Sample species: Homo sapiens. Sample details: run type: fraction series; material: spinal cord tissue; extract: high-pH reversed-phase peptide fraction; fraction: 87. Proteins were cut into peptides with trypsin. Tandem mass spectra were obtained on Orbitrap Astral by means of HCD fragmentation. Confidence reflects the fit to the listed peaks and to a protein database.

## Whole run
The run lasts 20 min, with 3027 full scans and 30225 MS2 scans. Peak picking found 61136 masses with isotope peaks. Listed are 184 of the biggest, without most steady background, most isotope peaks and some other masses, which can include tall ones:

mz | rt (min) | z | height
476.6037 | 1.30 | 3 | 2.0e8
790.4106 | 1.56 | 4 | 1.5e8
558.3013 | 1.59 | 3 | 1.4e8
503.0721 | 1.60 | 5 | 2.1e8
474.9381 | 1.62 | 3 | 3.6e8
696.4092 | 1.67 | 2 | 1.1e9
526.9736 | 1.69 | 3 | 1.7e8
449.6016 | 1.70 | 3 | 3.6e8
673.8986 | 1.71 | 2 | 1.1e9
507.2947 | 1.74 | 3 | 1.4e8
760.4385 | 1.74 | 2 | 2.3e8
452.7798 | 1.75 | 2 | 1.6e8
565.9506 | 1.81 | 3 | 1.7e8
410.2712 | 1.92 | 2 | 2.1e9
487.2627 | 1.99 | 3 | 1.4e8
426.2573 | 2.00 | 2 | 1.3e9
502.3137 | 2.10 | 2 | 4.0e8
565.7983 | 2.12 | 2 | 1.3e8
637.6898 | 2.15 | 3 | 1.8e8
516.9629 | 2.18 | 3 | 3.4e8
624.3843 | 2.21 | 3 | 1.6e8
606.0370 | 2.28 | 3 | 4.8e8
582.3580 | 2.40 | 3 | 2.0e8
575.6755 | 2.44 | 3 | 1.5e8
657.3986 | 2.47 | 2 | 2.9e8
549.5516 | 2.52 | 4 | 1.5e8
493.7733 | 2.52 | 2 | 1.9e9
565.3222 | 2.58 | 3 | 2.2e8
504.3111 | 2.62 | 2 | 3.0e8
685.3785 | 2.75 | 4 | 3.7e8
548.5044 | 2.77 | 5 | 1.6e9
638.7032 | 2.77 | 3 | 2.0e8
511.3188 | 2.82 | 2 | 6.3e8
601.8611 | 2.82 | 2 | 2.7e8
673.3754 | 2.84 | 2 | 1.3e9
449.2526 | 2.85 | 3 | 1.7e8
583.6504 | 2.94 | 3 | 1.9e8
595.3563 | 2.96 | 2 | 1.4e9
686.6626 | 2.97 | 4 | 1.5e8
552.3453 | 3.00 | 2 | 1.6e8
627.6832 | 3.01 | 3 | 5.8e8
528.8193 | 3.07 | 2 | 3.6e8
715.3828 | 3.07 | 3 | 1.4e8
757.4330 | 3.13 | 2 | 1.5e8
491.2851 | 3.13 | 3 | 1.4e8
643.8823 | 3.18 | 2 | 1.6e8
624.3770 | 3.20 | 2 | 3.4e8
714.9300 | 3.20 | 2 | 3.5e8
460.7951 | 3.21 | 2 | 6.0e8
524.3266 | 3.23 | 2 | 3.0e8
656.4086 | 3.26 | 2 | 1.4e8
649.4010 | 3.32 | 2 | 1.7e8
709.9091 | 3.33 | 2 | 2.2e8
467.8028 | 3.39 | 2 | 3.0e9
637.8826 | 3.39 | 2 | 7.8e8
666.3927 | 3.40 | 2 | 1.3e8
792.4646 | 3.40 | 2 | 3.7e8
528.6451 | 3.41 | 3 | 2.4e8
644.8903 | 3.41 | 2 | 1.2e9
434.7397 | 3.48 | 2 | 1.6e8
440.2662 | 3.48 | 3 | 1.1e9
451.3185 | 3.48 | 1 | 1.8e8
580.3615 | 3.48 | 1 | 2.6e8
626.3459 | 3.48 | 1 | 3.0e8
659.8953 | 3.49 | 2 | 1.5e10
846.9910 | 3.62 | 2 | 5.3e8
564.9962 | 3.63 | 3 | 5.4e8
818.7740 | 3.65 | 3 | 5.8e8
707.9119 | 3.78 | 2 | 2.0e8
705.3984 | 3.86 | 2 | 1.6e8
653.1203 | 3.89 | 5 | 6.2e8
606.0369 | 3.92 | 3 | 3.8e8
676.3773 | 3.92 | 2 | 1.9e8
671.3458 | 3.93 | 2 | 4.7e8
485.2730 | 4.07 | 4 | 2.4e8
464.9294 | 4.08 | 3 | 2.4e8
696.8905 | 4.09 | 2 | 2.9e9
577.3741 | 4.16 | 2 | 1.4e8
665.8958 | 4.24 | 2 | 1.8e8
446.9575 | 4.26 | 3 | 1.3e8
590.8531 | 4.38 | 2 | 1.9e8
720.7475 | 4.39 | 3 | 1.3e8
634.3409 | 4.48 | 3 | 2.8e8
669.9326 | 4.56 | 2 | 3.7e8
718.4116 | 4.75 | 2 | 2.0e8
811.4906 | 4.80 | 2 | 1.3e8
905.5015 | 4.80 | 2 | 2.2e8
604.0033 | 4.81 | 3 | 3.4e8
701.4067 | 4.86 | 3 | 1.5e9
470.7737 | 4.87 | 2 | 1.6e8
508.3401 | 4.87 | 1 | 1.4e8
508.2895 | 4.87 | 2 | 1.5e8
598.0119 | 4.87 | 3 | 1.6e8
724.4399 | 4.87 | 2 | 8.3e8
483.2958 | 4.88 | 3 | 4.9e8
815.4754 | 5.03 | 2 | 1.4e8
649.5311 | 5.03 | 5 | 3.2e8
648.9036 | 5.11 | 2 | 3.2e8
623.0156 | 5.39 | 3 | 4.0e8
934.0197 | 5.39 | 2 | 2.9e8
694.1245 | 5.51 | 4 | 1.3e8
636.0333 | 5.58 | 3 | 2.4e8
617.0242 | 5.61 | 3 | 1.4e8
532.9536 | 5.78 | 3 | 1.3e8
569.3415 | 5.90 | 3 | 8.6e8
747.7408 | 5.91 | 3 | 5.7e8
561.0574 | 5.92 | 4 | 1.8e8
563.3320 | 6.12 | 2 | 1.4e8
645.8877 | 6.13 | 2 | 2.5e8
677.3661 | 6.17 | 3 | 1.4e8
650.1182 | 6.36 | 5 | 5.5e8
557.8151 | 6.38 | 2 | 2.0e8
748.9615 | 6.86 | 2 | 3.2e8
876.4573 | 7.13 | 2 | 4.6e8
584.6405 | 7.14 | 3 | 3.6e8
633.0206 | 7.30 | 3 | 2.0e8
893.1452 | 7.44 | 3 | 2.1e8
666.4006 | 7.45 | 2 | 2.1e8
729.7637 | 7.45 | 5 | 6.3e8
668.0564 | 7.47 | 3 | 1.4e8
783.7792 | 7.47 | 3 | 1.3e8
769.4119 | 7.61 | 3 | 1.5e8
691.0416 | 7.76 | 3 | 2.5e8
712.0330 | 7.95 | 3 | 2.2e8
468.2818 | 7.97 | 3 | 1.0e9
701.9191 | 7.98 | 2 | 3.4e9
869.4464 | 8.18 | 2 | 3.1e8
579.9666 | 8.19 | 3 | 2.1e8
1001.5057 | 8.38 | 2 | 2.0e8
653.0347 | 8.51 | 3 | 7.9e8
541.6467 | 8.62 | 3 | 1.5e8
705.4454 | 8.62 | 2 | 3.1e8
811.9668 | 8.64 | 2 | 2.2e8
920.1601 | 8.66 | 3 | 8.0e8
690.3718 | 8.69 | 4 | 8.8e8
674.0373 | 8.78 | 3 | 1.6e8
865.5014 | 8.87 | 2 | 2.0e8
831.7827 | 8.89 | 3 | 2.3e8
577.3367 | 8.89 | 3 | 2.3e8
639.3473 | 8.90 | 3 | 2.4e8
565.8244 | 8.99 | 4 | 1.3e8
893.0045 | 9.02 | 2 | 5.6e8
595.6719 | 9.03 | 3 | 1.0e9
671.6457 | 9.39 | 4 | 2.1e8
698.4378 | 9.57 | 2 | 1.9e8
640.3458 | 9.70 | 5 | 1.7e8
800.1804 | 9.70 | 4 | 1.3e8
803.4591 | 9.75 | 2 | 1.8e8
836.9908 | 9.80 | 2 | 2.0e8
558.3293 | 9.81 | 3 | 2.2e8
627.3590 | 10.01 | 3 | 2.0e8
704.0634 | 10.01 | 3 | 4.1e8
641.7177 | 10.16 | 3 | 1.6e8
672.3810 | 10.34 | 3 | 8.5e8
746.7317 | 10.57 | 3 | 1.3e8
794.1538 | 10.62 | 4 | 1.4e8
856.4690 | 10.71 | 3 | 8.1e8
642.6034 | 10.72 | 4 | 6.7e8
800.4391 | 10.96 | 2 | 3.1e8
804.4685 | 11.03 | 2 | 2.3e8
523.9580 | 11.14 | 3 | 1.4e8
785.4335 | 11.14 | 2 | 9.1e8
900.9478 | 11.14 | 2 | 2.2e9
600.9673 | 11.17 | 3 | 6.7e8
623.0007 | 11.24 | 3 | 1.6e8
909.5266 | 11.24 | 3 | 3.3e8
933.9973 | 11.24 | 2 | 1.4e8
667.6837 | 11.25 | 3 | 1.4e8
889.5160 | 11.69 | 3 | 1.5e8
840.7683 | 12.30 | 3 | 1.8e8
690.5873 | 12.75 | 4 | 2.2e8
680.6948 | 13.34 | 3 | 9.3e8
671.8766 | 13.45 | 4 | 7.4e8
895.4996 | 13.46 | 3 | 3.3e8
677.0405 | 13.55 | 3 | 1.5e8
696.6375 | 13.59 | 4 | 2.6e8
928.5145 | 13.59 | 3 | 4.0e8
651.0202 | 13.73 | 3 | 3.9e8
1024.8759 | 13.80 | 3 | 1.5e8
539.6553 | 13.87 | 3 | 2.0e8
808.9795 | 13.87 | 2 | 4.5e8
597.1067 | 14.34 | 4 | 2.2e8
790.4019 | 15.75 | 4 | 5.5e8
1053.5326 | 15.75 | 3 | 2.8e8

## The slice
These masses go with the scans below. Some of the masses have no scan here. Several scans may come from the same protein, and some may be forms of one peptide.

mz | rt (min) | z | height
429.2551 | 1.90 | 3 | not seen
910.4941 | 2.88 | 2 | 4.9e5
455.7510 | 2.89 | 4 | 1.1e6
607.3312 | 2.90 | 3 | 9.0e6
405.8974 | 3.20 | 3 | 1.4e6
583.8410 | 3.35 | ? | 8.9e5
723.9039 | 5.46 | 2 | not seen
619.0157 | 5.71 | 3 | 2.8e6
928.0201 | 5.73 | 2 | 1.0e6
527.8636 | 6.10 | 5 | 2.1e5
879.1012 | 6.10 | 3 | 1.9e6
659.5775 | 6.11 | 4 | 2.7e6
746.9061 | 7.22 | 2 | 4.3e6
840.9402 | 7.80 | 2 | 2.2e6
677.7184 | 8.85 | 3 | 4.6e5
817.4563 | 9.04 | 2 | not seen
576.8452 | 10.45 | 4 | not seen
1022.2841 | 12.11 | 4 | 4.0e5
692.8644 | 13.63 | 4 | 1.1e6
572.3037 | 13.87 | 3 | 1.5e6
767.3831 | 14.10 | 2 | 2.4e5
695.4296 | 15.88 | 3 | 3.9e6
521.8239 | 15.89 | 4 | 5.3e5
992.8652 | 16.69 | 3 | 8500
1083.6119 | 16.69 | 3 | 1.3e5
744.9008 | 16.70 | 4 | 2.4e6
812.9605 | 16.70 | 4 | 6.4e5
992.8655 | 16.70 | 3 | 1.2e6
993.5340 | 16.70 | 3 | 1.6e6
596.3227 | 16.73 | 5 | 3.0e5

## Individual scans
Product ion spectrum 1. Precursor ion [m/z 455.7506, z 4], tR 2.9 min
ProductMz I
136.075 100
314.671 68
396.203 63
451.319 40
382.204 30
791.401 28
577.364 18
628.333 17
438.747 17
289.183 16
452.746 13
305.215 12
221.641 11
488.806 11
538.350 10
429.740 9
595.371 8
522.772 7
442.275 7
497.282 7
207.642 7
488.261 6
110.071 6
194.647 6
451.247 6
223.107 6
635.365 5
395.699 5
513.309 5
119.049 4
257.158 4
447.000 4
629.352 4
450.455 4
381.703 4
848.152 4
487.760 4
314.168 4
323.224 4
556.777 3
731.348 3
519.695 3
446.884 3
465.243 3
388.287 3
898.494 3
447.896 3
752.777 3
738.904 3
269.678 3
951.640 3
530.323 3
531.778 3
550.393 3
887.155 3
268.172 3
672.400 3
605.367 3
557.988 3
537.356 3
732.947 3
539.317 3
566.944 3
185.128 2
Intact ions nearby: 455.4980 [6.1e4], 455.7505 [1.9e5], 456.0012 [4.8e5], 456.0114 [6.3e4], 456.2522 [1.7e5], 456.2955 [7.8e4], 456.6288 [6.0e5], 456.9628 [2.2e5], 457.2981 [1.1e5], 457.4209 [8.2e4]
Candidates, best first:
#1 [+304.2071]-HADYIASYGSK[+304.2071] (prob. 99%)
Marked peaks: 451.319 (y1); 538.350 (y2); 269.678 (y2²⁺); 595.371 (y3); 442.275 (b1); 221.641 (b1²⁺); 513.309 (b2); 257.158 (b2²⁺); 628.333 (b3); 314.671 (b3²⁺); 791.401 (b4); 396.203 (b4²⁺); 452.746 (b5²⁺); 488.261 (b6²⁺); 531.778 (b7²⁺); 577.364 (y3-H2O); 289.183 (y3-H2O²⁺); 898.494 (y6-H2O); 522.772 (b7-H2O²⁺); 451.247 (p-H2O⁴⁺); 185.128 (int. IA); 110.071 (Imm-H); 136.075 (Imm-Y); 305.215 (whole tag)

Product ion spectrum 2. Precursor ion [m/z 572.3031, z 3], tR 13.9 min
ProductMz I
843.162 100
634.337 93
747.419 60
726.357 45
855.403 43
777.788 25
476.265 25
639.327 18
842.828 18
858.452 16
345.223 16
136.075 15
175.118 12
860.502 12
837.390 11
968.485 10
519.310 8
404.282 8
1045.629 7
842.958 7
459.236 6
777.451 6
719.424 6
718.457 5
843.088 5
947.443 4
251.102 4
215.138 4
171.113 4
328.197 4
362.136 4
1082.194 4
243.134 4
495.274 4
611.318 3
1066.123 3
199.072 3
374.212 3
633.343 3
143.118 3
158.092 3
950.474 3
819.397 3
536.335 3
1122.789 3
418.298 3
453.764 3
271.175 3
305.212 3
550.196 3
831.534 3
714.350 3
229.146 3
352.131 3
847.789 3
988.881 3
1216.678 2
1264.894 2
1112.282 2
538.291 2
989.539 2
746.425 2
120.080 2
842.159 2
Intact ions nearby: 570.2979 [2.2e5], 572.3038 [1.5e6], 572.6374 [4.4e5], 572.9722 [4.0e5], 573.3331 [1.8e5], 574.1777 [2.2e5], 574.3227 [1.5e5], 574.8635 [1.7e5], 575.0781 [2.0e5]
Candidates, best first:
#1 [+304.2071]-VDDLLESYMGIR (prob. 99%)
Marked peaks: 175.118 (y1); 345.223 (y3); 476.265 (y4); 639.327 (y5); 726.357 (y6); 855.403 (y7); 968.485 (y8); 404.282 (b1); 519.310 (b2); 634.337 (b3); 747.419 (b4); 860.502 (b5); 989.539 (b6); 158.092 (y1-NH3); 271.175 (y2-NH3); 328.197 (y3-NH3); 459.236 (y4-NH3); 837.390 (y7-H2O); 950.474 (y8-H2O); 719.424 (a4); 143.118 (int. GI-CO); 171.113 (int. GI); 215.138 (int. LE-CO); 243.134 (int. LE); 251.102 (int. SY); 352.131 (int. YMG); 136.075 (Imm-Y); 305.212 (whole tag)

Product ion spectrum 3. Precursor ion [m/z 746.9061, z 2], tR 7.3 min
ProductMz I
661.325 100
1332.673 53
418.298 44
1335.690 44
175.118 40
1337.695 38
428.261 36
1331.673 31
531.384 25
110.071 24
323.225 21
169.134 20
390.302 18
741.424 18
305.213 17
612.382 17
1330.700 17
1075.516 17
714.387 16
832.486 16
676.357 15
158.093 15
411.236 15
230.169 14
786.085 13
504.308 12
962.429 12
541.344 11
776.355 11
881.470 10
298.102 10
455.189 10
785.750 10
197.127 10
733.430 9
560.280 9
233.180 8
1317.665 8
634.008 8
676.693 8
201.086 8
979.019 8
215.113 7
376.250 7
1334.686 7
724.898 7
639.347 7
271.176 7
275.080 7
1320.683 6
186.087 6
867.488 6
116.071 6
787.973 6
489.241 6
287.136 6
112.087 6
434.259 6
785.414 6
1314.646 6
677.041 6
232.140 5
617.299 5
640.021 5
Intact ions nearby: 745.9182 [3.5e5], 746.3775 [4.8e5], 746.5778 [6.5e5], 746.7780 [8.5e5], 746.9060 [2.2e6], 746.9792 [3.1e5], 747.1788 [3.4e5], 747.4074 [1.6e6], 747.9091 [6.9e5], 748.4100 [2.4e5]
Candidates, best first:
#1 [+304.2071]-LIWDTAGQER (prob. 99%)
Marked peaks: 175.118 (y1); 489.241 (y4); 560.280 (y5); 661.325 (y6); 776.355 (y7); 962.429 (y8); 1075.516 (y9); 418.298 (b1); 531.384 (b2); 832.486 (b4); 158.093 (y1-NH3); 287.136 (y2-NH3); 390.302 (a1); 112.087 (Imm-R-NH3); 305.213 (whole tag)

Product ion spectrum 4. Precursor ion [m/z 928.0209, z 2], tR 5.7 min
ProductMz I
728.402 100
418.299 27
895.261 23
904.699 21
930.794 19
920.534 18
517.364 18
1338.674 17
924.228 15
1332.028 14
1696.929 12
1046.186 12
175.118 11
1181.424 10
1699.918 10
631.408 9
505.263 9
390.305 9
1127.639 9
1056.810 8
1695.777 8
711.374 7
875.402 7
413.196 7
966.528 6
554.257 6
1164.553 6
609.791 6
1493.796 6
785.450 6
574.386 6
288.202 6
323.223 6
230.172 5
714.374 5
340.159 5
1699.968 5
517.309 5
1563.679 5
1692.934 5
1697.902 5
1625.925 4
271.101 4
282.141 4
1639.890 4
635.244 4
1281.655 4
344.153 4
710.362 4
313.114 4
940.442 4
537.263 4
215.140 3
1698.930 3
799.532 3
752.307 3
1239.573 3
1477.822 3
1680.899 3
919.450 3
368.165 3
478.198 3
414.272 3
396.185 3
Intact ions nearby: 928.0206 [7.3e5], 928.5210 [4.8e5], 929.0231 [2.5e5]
Candidates, best first:
#1 [+304.2071]-LVGGPVAGGDPNQTIR (prob. 99%)
Marked peaks: 175.118 (y1); 288.202 (y2); 517.309 (y4); 728.402 (y6); 1281.655 (y13); 1338.674 (y14); 418.299 (b1); 517.364 (b2); 574.386 (b3); 631.408 (b4); 1127.639 (b10); 1680.899 (b15); 711.374 (y6-NH3); 940.442 (y9-NH3); 710.362 (y15-H2O²⁺); 390.305 (a1); 215.140 (int. TI); 340.159 (int. PNQ); 344.153 (int. NQT)

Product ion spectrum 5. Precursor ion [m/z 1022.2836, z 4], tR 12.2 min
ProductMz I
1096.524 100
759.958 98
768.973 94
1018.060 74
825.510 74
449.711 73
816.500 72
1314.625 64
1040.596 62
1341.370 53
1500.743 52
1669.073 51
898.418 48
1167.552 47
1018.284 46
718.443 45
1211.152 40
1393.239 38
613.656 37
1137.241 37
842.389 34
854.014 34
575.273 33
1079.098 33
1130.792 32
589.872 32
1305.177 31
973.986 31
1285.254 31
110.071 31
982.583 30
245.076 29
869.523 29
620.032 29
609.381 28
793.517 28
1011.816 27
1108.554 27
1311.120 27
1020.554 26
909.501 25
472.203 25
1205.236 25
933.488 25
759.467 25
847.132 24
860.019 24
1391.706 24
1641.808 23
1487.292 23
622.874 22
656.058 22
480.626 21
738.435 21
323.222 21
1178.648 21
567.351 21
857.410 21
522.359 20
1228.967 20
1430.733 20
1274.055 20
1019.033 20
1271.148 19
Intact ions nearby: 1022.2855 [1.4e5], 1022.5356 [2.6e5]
Candidates, best first:
#1 [+304.2071]-K[+304.2071]LQAETGVTISQVDEETFSVFAPTPSAMHEAR as its M+1 isotope (prob. 90%)
Marked peaks: 898.418 (y8); 449.711 (y8²⁺); 1096.524 (y10); 1167.552 (y11); 1314.625 (y12); 1500.743 (y14); 589.872 (b5²⁺); 718.443 (b8²⁺); 768.973 (b9²⁺); 825.510 (b10²⁺); 982.583 (b13²⁺); 575.273 (y11-H2O²⁺); 759.958 (b9-H2O²⁺); 816.500 (b10-H2O²⁺); 860.019 (b11-H2O²⁺); 1211.152 (b17-NH3²⁺); 245.076 (int. DE); 472.203 (int. QVDE); 110.071 (Imm-H)

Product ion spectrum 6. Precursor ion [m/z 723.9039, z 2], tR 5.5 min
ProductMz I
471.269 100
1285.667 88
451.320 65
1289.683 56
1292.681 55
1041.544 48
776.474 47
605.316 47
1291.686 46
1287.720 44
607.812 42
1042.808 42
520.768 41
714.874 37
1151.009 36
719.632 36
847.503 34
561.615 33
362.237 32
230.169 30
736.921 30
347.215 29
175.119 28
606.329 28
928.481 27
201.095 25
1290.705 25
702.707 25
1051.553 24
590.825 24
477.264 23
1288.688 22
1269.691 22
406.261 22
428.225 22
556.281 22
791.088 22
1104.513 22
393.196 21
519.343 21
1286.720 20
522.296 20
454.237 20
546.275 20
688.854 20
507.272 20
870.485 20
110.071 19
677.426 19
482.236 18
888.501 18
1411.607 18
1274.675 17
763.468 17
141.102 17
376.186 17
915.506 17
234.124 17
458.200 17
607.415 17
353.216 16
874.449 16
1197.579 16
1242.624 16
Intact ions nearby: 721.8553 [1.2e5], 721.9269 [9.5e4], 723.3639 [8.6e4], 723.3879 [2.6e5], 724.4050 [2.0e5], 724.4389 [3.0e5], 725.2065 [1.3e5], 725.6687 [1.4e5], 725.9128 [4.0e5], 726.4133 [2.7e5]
Candidates, best first:
#1 [+304.2071]-TLWAAEPGAAR (prob. 99%)
Marked peaks: 175.119 (y1); 471.269 (y5); 928.481 (y9); 1041.544 (y10); 406.261 (b1); 519.343 (b2); 776.474 (b4); 847.503 (b5); 454.237 (y5-NH3); 677.426 (a3)

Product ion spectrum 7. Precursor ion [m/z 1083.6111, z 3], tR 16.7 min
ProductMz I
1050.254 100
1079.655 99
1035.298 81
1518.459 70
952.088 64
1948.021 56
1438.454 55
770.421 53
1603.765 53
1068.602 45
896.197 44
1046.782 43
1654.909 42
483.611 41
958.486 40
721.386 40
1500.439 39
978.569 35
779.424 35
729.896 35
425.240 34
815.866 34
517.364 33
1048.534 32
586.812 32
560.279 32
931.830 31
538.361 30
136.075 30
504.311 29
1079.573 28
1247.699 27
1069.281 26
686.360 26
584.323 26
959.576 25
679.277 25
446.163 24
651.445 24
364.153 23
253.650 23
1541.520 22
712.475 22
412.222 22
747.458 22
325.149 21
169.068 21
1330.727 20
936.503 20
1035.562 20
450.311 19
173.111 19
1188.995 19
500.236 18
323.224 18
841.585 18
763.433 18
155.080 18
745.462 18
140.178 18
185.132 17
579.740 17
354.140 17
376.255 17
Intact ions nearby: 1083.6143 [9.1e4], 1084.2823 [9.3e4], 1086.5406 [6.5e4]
Candidates, best first:
#1 [+304.2071]-QALQELTQNQVVLLDTLEQEISK[+304.2071] (prob. 60%)
#2 none of these (prob. 40%)
Marked peaks: 538.361 (y2); 651.445 (y3); 504.311 (b2); 745.462 (b4); 1330.727 (b9)

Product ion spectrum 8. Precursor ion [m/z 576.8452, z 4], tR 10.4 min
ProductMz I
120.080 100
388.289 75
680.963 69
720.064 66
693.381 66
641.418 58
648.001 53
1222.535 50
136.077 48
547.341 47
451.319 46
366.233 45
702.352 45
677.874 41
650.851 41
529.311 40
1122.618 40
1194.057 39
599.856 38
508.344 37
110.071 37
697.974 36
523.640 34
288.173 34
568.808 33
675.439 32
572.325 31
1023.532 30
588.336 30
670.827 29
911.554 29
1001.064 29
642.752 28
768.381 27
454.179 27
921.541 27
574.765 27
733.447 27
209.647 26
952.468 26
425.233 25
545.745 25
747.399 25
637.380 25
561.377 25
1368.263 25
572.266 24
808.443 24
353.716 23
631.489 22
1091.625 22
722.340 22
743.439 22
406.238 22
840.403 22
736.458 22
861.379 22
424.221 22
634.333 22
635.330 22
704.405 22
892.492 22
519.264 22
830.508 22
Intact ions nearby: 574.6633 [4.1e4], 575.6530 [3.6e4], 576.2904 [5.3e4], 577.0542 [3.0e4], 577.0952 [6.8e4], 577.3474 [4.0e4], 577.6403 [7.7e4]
Candidates, best first:
#1 [+304.2071]-DVDFELIK[+304.2071]VEGK[+304.2071] (prob. 99%)
Marked peaks: 451.319 (y1); 508.344 (y2); 637.380 (y3); 736.458 (y4); 641.418 (y6²⁺); 697.974 (y7²⁺); 634.333 (b3); 1023.532 (b6); 120.080 (Imm-F)

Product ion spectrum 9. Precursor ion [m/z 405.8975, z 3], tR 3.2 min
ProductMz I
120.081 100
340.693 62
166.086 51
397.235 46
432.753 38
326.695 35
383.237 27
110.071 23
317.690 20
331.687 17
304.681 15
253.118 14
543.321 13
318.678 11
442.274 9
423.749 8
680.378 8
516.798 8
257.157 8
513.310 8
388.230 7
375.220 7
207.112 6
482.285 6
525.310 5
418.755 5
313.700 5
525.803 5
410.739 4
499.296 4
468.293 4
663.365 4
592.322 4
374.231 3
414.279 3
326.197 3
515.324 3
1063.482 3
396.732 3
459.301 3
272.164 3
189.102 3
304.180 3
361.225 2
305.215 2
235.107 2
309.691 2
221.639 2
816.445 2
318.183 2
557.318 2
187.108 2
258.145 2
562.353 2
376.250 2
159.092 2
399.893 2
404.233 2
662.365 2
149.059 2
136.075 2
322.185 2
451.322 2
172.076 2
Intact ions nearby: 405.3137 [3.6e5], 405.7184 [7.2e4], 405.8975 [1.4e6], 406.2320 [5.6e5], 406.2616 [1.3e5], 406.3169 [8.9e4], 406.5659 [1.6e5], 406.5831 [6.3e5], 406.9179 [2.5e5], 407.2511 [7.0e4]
Candidates, best first:
#1 [+304.2071]-HTHLAVSF (prob. 99%)
Marked peaks: 166.086 (y1); 253.118 (y2); 442.274 (b1); 221.639 (b1²⁺); 543.321 (b2); 272.164 (b2²⁺); 680.378 (b3); 340.693 (b3²⁺); 397.235 (b4²⁺); 432.753 (b5²⁺); 482.285 (b6²⁺); 525.803 (b7²⁺); 235.107 (y2-H2O); 525.310 (b2-H2O); 662.365 (b3-H2O); 331.687 (b3-H2O²⁺); 388.230 (b4-H2O²⁺); 423.749 (b5-H2O²⁺); 516.798 (b7-H2O²⁺); 414.279 (a1); 515.324 (a2); 399.893 (p-H2O³⁺); 187.108 (int. VS); 258.145 (int. AVS); 322.185 (int. HLA); 110.071 (Imm-H); 120.081 (Imm-F); 305.215 (whole tag)

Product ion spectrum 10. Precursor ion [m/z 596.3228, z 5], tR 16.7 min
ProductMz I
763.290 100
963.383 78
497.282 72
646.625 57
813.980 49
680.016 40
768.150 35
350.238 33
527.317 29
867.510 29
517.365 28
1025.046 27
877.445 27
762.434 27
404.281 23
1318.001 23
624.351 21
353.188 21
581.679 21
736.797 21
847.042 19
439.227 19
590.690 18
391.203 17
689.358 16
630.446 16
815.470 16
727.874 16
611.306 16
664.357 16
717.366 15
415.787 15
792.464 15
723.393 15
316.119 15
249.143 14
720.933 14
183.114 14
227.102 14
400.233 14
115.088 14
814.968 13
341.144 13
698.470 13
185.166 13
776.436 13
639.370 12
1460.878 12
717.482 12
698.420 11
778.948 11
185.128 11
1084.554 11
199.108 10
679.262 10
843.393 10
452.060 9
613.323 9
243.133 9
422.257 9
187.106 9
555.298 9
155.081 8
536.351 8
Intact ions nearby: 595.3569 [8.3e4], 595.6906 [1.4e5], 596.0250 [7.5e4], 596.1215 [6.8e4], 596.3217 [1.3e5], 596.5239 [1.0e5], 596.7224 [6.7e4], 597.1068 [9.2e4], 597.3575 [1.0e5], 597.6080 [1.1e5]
Candidates, best first:
#1 [+304.2071]-VLLSLAEDVLTVSPADGDPGPEPGAPR as its M+1 isotope (prob. 90%)
Marked peaks: 400.233 (y4); 497.282 (y5); 249.143 (y5²⁺); 877.445 (y9); 439.227 (y9²⁺); 404.281 (b1); 517.365 (b2); 630.446 (b3); 717.482 (b4); 353.188 (y7-H2O²⁺)

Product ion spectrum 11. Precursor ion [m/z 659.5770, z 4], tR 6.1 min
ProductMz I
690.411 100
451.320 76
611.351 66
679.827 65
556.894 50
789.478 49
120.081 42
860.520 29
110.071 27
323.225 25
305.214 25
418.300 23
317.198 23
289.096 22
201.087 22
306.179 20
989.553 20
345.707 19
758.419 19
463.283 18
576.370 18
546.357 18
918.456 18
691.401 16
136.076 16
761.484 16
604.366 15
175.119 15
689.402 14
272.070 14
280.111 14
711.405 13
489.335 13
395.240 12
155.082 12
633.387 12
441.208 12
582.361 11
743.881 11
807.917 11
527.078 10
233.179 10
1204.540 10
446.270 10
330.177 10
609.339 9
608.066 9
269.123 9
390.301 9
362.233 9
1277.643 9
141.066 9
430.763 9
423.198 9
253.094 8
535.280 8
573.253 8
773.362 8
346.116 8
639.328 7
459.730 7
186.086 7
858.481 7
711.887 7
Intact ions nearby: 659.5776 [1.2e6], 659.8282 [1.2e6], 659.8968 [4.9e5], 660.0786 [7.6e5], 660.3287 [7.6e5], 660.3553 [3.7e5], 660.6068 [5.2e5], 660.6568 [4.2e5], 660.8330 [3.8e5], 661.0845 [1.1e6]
Candidates, best first:
#1 [+304.2071]-GTLGGVAEC[+57.0215]QPGTGQC[+57.0215]FC[+57.0215]K[+304.2071] (prob. 99%)
Marked peaks: 451.320 (y1); 611.351 (y2); 306.179 (y2²⁺); 758.419 (y3); 918.456 (y4); 459.730 (y4²⁺); 679.827 (y9²⁺); 362.233 (b1); 463.283 (b2); 576.370 (b3); 633.387 (b4); 690.411 (b5); 789.478 (b6); 860.520 (b7); 989.553 (b8); 1277.643 (b10); 761.484 (a6); 155.082 (int. PG); 186.086 (int. GQ); 201.087 (int. AE); 289.096 (int. C[+57.0215]Q); 346.116 (int. GQC[+57.0215]); 441.208 (int. PGTGQ); 120.081 (Imm-F); 305.214 (whole tag)

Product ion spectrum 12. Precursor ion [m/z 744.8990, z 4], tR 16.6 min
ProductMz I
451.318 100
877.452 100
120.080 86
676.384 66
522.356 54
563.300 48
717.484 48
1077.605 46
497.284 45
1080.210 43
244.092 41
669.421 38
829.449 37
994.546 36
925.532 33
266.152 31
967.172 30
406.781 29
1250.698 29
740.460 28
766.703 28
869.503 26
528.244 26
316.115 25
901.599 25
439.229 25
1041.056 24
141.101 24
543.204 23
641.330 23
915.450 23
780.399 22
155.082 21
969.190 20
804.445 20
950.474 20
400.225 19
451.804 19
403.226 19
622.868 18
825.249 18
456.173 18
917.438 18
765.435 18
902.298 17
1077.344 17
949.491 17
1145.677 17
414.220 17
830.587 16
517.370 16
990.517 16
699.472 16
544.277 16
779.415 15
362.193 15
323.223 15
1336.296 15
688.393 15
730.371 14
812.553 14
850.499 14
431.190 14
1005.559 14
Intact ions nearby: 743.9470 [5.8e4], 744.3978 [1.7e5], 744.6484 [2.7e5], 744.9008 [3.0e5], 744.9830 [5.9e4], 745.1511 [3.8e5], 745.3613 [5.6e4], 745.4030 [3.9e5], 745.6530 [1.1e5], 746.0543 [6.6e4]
Candidates, best first:
#1 [+304.2071]-VLLSLAEDVLTVSPADGDPGPEPGAPR (prob. 90%)
Marked peaks: 400.225 (y4); 497.284 (y5); 362.193 (y7²⁺); 780.399 (y8); 877.452 (y9); 439.229 (y9²⁺); 517.370 (b2); 717.484 (b4); 901.599 (b6); 1145.677 (b8); 699.472 (b4-H2O); 812.553 (b5-H2O); 244.092 (int. ADG); 316.115 (int. AED); 456.173 (int. PADGD)

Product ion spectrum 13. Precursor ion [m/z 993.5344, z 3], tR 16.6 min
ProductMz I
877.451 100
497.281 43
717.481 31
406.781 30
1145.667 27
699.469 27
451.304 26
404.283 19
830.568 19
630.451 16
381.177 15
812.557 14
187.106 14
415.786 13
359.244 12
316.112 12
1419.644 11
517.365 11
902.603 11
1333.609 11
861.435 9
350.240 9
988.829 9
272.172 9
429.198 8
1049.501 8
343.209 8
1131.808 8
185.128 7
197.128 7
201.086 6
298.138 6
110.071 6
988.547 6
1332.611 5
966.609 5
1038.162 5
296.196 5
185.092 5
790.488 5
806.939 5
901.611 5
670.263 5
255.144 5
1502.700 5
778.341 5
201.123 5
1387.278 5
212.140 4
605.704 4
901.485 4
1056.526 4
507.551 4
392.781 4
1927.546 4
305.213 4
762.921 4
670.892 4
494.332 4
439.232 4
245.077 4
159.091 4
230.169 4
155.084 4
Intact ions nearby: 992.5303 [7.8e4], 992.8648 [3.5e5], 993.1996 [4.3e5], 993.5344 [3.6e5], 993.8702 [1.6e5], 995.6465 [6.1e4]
Candidates, best first:
#1 [+304.2071]-VLLSLAEDVLTVSPADGDPGPEPGAPR as its M+2 isotope (prob. 99%)
Marked peaks: 272.172 (y2); 343.209 (y3); 497.281 (y5); 877.451 (y9); 439.232 (y9²⁺); 1049.501 (y11); 1332.611 (y14); 1419.644 (y15); 404.283 (b1); 517.365 (b2); 630.451 (b3); 717.481 (b4); 830.568 (b5); 901.611 (b6); 1145.667 (b8); 255.144 (y2-NH3); 699.469 (b4-H2O); 812.557 (b5-H2O); 185.092 (int. SP); 185.128 (int. LA); 187.106 (int. VS); 201.086 (int. AE); 201.123 (int. LS); 245.077 (int. ED); 316.112 (int. AED); 381.177 (int. PGPE); 429.198 (int. LAED); 305.213 (whole tag); 1333.609 (y14 M+1)

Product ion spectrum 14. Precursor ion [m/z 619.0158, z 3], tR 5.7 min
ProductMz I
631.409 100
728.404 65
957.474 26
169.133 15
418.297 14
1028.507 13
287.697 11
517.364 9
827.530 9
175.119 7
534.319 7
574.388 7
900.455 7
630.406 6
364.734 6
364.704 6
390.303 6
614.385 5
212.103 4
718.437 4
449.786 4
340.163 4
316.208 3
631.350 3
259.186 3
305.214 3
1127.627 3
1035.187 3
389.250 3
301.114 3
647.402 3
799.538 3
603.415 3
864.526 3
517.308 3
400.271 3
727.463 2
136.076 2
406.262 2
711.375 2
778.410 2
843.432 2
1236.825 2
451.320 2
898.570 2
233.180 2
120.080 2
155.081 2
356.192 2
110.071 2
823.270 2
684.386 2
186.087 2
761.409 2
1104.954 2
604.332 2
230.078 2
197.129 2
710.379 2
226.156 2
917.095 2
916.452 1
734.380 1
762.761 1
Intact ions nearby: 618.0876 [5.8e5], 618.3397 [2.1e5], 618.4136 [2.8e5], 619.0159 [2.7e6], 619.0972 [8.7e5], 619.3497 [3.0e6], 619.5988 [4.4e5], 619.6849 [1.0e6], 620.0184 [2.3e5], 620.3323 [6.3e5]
The same neutral mass as scan 4, in a different charge state and at about the same time. Recurring here: scan 4's b1, b2, b3, b4, b10, y1, y4 and y6.
Candidates, best first:
#1 [+304.2071]-LVGGPVAGGDPNQTIR (prob. 99%)
Marked peaks: 175.119 (y1); 389.250 (y3); 517.308 (y4); 631.350 (y5); 728.404 (y6); 364.704 (y6²⁺); 843.432 (y7); 900.455 (y8); 957.474 (y9); 1028.507 (y10); 418.297 (b1); 517.364 (b2); 574.388 (b3); 631.409 (b4); 827.530 (b6); 898.570 (b7); 1127.627 (b10); 711.375 (y6-NH3); 356.192 (y6-NH3²⁺); 390.303 (a1); 603.415 (a4); 799.538 (a6); 155.081 (int. GP); 169.133 (int. PV-CO); 186.087 (int. AGG); 197.129 (int. PV); 212.103 (int. PN); 230.078 (int. GGD); 301.114 (int. AGGD); 340.163 (int. PNQ); 305.214 (whole tag)

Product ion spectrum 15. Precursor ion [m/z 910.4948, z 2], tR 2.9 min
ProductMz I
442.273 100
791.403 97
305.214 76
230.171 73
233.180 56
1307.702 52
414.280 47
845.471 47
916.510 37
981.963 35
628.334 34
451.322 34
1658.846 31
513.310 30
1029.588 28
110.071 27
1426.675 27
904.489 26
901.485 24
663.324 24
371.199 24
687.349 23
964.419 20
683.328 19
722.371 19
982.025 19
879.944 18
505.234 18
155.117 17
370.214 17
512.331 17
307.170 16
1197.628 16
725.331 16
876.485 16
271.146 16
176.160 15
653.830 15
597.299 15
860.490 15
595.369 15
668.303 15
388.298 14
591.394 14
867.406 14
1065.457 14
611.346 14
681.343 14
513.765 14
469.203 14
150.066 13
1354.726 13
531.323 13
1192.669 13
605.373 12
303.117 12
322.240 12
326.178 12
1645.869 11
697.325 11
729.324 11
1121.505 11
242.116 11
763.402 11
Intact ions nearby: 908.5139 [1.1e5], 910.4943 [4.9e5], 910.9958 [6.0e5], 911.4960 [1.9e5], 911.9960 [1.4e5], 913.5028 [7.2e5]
The same neutral mass as scan 1, in a different charge state and at about the same time. Shared peaks include scan 1's b1, b2, b3, b4, y1 and y3.
Candidates, best first:
#1 [+304.2071]-HADYIASYGSK[+304.2071] (prob. 99%)
Marked peaks: 451.322 (y1); 595.369 (y3); 845.471 (y5); 916.510 (y6); 1029.588 (y7); 1192.669 (y8); 1307.702 (y9); 442.273 (b1); 513.310 (b2); 628.334 (b3); 791.403 (b4); 904.489 (b5); 681.343 (y10-NH3²⁺); 414.280 (a1); 901.485 (p-H2O²⁺); 110.071 (Imm-H); 305.214 (whole tag)

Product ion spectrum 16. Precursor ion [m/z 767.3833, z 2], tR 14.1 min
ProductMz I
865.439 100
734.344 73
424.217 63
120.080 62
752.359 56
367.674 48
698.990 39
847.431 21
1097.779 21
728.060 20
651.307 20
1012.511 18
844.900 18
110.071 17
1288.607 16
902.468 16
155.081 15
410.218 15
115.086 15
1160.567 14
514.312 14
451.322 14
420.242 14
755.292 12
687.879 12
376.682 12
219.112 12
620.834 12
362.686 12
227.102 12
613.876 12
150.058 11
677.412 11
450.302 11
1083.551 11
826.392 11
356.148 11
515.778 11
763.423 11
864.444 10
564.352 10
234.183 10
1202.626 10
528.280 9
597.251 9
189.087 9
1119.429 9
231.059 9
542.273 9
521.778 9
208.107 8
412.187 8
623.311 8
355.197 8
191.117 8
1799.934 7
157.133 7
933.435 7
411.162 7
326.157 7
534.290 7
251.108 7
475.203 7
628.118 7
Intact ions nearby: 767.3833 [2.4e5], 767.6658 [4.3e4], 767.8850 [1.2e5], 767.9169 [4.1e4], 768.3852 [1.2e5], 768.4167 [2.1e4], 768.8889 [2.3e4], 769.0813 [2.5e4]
Candidates, best first:
#1 [+304.2071]-DC[+57.0215]ATIFALSTM (prob. 99%)
Marked peaks: 150.058 (y1); 251.108 (y2); 420.242 (b1); 651.307 (b3); 752.359 (b4); 865.439 (b5); 1012.511 (b6); 1083.551 (b7); 734.344 (b4-H2O); 847.431 (b5-H2O); 623.311 (a3); 120.080 (Imm-F)

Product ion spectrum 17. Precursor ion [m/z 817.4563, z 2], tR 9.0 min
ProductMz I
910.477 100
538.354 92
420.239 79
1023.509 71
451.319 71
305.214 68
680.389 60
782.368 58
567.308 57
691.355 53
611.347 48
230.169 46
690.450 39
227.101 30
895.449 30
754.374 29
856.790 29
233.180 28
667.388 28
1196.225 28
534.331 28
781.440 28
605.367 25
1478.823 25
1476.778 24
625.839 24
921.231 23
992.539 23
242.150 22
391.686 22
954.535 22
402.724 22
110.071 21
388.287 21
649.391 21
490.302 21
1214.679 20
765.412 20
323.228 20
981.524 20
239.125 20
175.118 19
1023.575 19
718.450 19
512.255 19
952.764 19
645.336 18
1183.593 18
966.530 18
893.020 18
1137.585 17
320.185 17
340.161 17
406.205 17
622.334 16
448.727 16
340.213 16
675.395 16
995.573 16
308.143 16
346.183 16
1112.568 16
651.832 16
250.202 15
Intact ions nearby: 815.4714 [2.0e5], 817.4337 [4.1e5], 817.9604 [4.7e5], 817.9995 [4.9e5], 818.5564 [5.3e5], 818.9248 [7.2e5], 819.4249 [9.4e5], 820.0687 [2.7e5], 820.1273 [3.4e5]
Candidates, best first:
#1 [+304.2071]-DFITEIC[+57.0215]K[+304.2071] (prob. 99%)
Marked peaks: 451.319 (y1); 611.347 (y2); 954.535 (y5); 1214.679 (y7); 420.239 (b1); 567.308 (b2); 680.389 (b3); 781.440 (b4); 910.477 (b5); 1023.575 (b6); 1183.593 (b7); 995.573 (a6); 305.214 (whole tag)

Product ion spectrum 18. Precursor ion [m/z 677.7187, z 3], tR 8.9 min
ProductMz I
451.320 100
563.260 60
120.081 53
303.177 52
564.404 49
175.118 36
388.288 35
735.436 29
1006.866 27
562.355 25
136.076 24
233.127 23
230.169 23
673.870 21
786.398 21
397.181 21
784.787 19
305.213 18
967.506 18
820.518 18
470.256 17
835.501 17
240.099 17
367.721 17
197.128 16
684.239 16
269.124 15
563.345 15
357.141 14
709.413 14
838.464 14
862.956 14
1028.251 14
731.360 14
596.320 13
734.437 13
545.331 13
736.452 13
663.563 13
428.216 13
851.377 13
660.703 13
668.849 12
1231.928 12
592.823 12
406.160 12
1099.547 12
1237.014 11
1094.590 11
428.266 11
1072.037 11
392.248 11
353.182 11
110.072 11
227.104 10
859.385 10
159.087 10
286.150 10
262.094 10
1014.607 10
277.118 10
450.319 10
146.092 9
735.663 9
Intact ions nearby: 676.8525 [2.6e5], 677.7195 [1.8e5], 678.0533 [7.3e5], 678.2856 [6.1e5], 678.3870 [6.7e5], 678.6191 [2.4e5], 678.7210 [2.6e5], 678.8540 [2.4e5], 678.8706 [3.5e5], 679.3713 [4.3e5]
Candidates, best first:
#1 EK[+304.2071]FEEMIQQIK[+304.2071] (prob. 99%)
Marked peaks: 451.320 (y1); 564.404 (y2); 820.518 (y4); 562.355 (b2); 709.413 (b3); 838.464 (b4); 967.506 (b5); 545.331 (b2-NH3); 406.160 (int. FEE); 120.081 (Imm-F); 305.213 (whole tag)

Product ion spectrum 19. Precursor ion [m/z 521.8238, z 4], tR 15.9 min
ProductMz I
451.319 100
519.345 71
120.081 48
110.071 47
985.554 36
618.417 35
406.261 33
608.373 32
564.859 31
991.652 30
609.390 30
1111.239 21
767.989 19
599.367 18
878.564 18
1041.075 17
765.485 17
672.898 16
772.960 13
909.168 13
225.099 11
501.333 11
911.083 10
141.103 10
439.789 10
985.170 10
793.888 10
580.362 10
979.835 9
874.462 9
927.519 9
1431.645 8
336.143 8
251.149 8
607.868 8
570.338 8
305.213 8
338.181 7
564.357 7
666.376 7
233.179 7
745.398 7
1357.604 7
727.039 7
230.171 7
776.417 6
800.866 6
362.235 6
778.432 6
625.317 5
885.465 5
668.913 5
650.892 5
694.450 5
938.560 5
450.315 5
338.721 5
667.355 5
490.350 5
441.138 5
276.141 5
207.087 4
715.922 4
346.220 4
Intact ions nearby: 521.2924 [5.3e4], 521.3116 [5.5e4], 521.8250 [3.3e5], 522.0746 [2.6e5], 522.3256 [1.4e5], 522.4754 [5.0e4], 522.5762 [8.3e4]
Candidates, best first:
#1 [+304.2071]-TIVFIIHSFLSAK[+304.2071] (prob. 99%)
Marked peaks: 451.319 (y1); 609.390 (y3); 406.261 (b1); 519.345 (b2); 618.417 (b3); 765.485 (b4); 878.564 (b5); 991.652 (b6); 564.859 (b7²⁺); 608.373 (b8²⁺); 938.560 (y6-H2O); 501.333 (b2-H2O); 599.367 (b8-H2O²⁺); 672.898 (b9-H2O²⁺); 772.960 (b11-H2O²⁺); 207.087 (int. HS-H2O); 225.099 (int. HS); 251.149 (int. IH); 338.181 (int. IHS); 110.071 (Imm-H); 120.081 (Imm-F); 305.213 (whole tag)

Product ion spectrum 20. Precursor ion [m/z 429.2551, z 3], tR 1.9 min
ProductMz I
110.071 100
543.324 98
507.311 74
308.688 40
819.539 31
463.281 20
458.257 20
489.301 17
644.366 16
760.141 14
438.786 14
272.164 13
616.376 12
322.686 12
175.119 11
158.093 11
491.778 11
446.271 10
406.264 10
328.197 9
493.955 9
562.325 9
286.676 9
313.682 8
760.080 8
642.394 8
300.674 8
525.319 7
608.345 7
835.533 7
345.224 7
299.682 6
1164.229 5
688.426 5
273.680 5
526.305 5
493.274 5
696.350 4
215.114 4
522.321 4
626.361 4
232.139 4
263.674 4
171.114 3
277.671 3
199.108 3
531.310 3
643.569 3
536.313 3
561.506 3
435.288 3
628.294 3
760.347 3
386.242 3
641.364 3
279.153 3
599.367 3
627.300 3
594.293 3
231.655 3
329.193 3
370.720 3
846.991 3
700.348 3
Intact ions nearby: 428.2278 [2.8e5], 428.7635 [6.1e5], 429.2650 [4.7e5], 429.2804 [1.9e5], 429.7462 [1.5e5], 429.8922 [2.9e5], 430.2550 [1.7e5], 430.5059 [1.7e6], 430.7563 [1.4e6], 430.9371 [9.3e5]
Candidates, best first:
#1 [+304.2071]-TTHVPTLGR (prob. 99%)
Marked peaks: 175.119 (y1); 232.139 (y2); 345.224 (y3); 446.271 (y4); 543.324 (y5); 272.164 (y5²⁺); 642.394 (y6); 406.264 (b1); 507.311 (b2); 644.366 (b3); 322.686 (b3²⁺); 158.093 (y1-NH3); 215.114 (y2-NH3); 328.197 (y3-NH3); 525.319 (y5-H2O); 526.305 (y5-NH3); 489.301 (b2-H2O); 626.361 (b3-H2O); 313.682 (b3-H2O²⁺); 616.376 (a3); 171.114 (int. LG); 199.108 (int. PT); 110.071 (Imm-H)

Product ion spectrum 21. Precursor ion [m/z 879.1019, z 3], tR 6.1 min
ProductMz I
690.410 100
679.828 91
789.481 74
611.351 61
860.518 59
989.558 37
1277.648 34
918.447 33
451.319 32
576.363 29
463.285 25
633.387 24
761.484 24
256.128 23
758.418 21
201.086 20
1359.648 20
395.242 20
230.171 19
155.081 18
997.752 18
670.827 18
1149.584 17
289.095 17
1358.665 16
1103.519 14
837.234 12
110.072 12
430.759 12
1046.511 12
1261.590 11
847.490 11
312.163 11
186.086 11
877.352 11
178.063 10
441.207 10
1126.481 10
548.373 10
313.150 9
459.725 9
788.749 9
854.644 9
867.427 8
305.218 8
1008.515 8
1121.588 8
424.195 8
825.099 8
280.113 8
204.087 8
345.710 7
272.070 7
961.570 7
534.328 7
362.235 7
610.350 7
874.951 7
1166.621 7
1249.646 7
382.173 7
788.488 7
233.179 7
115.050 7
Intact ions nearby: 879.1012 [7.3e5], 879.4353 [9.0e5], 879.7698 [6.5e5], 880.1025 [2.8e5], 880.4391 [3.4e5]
Same neutral mass as scan 11, in a different charge state and at about the same time. Shared peaks include that scan's b8, b10, y1, y2, y3, y4, y4²⁺ and y9²⁺.
Candidates, best first:
#1 [+304.2071]-GTLGGVAEC[+57.0215]QPGTGQC[+57.0215]FC[+57.0215]K[+304.2071] (prob. 99%)
Marked peaks: 451.319 (y1); 611.351 (y2); 758.418 (y3); 918.447 (y4); 459.725 (y4²⁺); 1046.511 (y5); 1103.519 (y6); 1261.590 (y8); 1358.665 (y9); 679.828 (y9²⁺); 362.235 (b1); 463.285 (b2); 576.363 (b3); 633.387 (b4); 690.410 (b5); 789.481 (b6); 860.518 (b7); 989.558 (b8); 1149.584 (b9); 1277.648 (b10); 670.827 (y9-H2O²⁺); 548.373 (a3); 761.484 (a6); 1121.588 (a9); 1249.646 (a10); 115.050 (int. GG); 155.081 (int. PG); 186.086 (int. GQ); 201.086 (int. AE); 256.128 (int. PGT); 289.095 (int. C[+57.0215]Q); 313.150 (int. PGTG); 441.207 (int. PGTGQ)

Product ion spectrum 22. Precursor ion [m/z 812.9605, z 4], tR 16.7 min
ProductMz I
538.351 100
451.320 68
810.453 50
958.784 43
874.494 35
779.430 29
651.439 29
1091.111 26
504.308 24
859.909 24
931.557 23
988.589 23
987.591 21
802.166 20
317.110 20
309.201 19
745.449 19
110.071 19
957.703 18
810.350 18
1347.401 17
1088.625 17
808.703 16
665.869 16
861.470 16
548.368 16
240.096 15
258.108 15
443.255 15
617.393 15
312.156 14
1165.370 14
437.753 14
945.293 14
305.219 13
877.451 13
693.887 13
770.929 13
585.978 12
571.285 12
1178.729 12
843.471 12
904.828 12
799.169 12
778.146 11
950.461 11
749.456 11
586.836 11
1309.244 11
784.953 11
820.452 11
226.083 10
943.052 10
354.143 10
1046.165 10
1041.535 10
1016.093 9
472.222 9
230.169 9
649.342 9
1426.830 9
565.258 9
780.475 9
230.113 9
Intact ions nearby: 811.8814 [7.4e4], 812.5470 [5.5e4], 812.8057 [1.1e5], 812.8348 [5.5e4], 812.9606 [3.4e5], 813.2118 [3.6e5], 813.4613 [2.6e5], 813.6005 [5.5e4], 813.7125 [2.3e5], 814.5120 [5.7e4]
Candidates, best first:
#1 [+304.2071]-QALQELTQNQVVLLDTLEQEISK[+304.2071] (prob. 90%)
Marked peaks: 451.320 (y1); 538.351 (y2); 651.439 (y3); 780.475 (y4); 504.308 (b2); 617.393 (b3); 745.449 (b4); 874.494 (b5); 987.591 (b6); 1088.625 (b7); 808.703 (p-NH3⁴⁺); 988.589 (b6 M+1)

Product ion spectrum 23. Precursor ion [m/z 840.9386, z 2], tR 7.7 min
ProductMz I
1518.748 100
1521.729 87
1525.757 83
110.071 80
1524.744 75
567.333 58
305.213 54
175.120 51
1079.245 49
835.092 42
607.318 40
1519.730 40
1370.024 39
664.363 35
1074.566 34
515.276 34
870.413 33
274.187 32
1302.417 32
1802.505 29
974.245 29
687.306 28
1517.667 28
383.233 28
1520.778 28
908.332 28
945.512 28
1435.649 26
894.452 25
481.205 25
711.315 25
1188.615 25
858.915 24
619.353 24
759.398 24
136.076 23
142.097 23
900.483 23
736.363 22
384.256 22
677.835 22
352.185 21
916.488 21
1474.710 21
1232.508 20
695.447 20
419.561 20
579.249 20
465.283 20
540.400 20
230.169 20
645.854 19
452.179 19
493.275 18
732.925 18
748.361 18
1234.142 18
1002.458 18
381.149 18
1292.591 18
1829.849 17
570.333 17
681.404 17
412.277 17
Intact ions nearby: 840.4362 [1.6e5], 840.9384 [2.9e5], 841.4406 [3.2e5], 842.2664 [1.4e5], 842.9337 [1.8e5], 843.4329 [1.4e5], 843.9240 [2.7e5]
Candidates, best first:
#1 [+304.2071]-GMNPIQTMTEVR (prob. 65%)
#2 none of these (prob. 35%)
Marked peaks: 175.120 (y1); 274.187 (y2); 736.363 (y6); 1074.566 (y9); 1188.615 (y10); 493.275 (b2); 607.318 (b3); 945.512 (b6); 465.283 (a2); 305.213 (whole tag)

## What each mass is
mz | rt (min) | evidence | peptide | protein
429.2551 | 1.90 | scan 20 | [+304.2071]-TTHVPTLGR | LAMA5
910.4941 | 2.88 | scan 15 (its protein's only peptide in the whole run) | [+304.2071]-HADYIASYGSK[+304.2071] | RABGGTB (rests on one peptide)
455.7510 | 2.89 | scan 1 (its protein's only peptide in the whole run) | [+304.2071]-HADYIASYGSK[+304.2071] | RABGGTB (rests on one peptide)
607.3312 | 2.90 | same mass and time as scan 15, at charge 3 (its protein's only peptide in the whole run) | [+304.2071]-HADYIASYGSK[+304.2071] | RABGGTB (rests on one peptide)
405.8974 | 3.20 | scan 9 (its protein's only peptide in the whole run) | [+304.2071]-HTHLAVSF | IGSF8 (rests on one peptide)
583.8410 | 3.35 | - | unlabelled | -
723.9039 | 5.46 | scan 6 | [+304.2071]-TLWAAEPGAAR | SNTA1
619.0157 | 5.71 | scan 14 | [+304.2071]-LVGGPVAGGDPNQTIR | LAMA5
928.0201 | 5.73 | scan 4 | [+304.2071]-LVGGPVAGGDPNQTIR | LAMA5
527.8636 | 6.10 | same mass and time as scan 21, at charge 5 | [+304.2071]-GTLGGVAEC[+57.0215]QPGTGQC[+57.0215]FC[+57.0215]K[+304.2071] | LAMA5
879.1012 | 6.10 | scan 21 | [+304.2071]-GTLGGVAEC[+57.0215]QPGTGQC[+57.0215]FC[+57.0215]K[+304.2071] | LAMA5
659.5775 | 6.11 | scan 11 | [+304.2071]-GTLGGVAEC[+57.0215]QPGTGQC[+57.0215]FC[+57.0215]K[+304.2071] | LAMA5
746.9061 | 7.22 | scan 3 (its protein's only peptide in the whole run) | [+304.2071]-LIWDTAGQER | RAB31 (or a close relative) (rests on one peptide)
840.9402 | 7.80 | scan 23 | [+304.2071]-GMNPIQTMTEVR (uncertain) | CCT5, if the peptide is right
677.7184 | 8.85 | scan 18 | EK[+304.2071]FEEMIQQIK[+304.2071] | CCT5
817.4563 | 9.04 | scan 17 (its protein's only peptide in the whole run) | [+304.2071]-DFITEIC[+57.0215]K[+304.2071] | PNPT1 (rests on one peptide)
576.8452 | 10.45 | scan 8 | [+304.2071]-DVDFELIK[+304.2071]VEGK[+304.2071] | CCT5
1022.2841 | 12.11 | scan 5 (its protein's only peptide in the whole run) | [+304.2071]-K[+304.2071]LQAETGVTISQVDEETFSVFAPTPSAMHEAR as its M+1 isotope | PNPT1 (rests on one peptide)
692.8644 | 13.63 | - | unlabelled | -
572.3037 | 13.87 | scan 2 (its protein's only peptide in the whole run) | [+304.2071]-VDDLLESYMGIR | GIPC1 (or a close relative) (rests on one peptide)
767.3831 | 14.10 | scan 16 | [+304.2071]-DC[+57.0215]ATIFALSTM | ATL3
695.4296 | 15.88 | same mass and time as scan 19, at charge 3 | [+304.2071]-TIVFIIHSFLSAK[+304.2071] | SNTA1
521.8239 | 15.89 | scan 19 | [+304.2071]-TIVFIIHSFLSAK[+304.2071] | SNTA1
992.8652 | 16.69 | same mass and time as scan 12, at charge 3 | [+304.2071]-VLLSLAEDVLTVSPADGDPGPEPGAPR | SNTA1
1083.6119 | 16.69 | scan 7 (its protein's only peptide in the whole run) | [+304.2071]-QALQELTQNQVVLLDTLEQEISK[+304.2071] (uncertain) | BLOC1S6, if the peptide is right (rests on one peptide)
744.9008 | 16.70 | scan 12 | [+304.2071]-VLLSLAEDVLTVSPADGDPGPEPGAPR | SNTA1
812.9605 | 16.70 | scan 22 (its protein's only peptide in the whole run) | [+304.2071]-QALQELTQNQVVLLDTLEQEISK[+304.2071] | BLOC1S6 (rests on one peptide)
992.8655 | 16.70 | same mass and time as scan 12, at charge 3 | [+304.2071]-VLLSLAEDVLTVSPADGDPGPEPGAPR | SNTA1
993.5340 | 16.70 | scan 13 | [+304.2071]-VLLSLAEDVLTVSPADGDPGPEPGAPR as its M+2 isotope | SNTA1
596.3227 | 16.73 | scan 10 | [+304.2071]-VLLSLAEDVLTVSPADGDPGPEPGAPR as its M+1 isotope | SNTA1

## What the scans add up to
- Scans 4, 11, 14, 20 and 21: 3 peptides of Laminin subunit alpha-5 (LAMA5, O15230). These scans cover residues 84-99, 782-800 and 1290-1298 of its 3695 residues.
- Scans 5 and 17: 2 peptides of Polyribonucleotide nucleotidyltransferase 1, mitochondrial (PNPT1, Q8TCS8). These scans cover residues 630-669 of its 783 residues.
- Scans 6, 10, 12, 13 and 19: 3 peptides of Alpha-1-syntrophin (SNTA1, Q13424). These scans cover residues 31-57, 432-442 and 485-497 of its 505 residues.
- Scans 8 and 18: 2 peptides of T-complex protein 1 subunit epsilon (CCT5, P48643). These scans cover residues 203-214 and 283-293 of its 541 residues. Scan 23 may belong here too.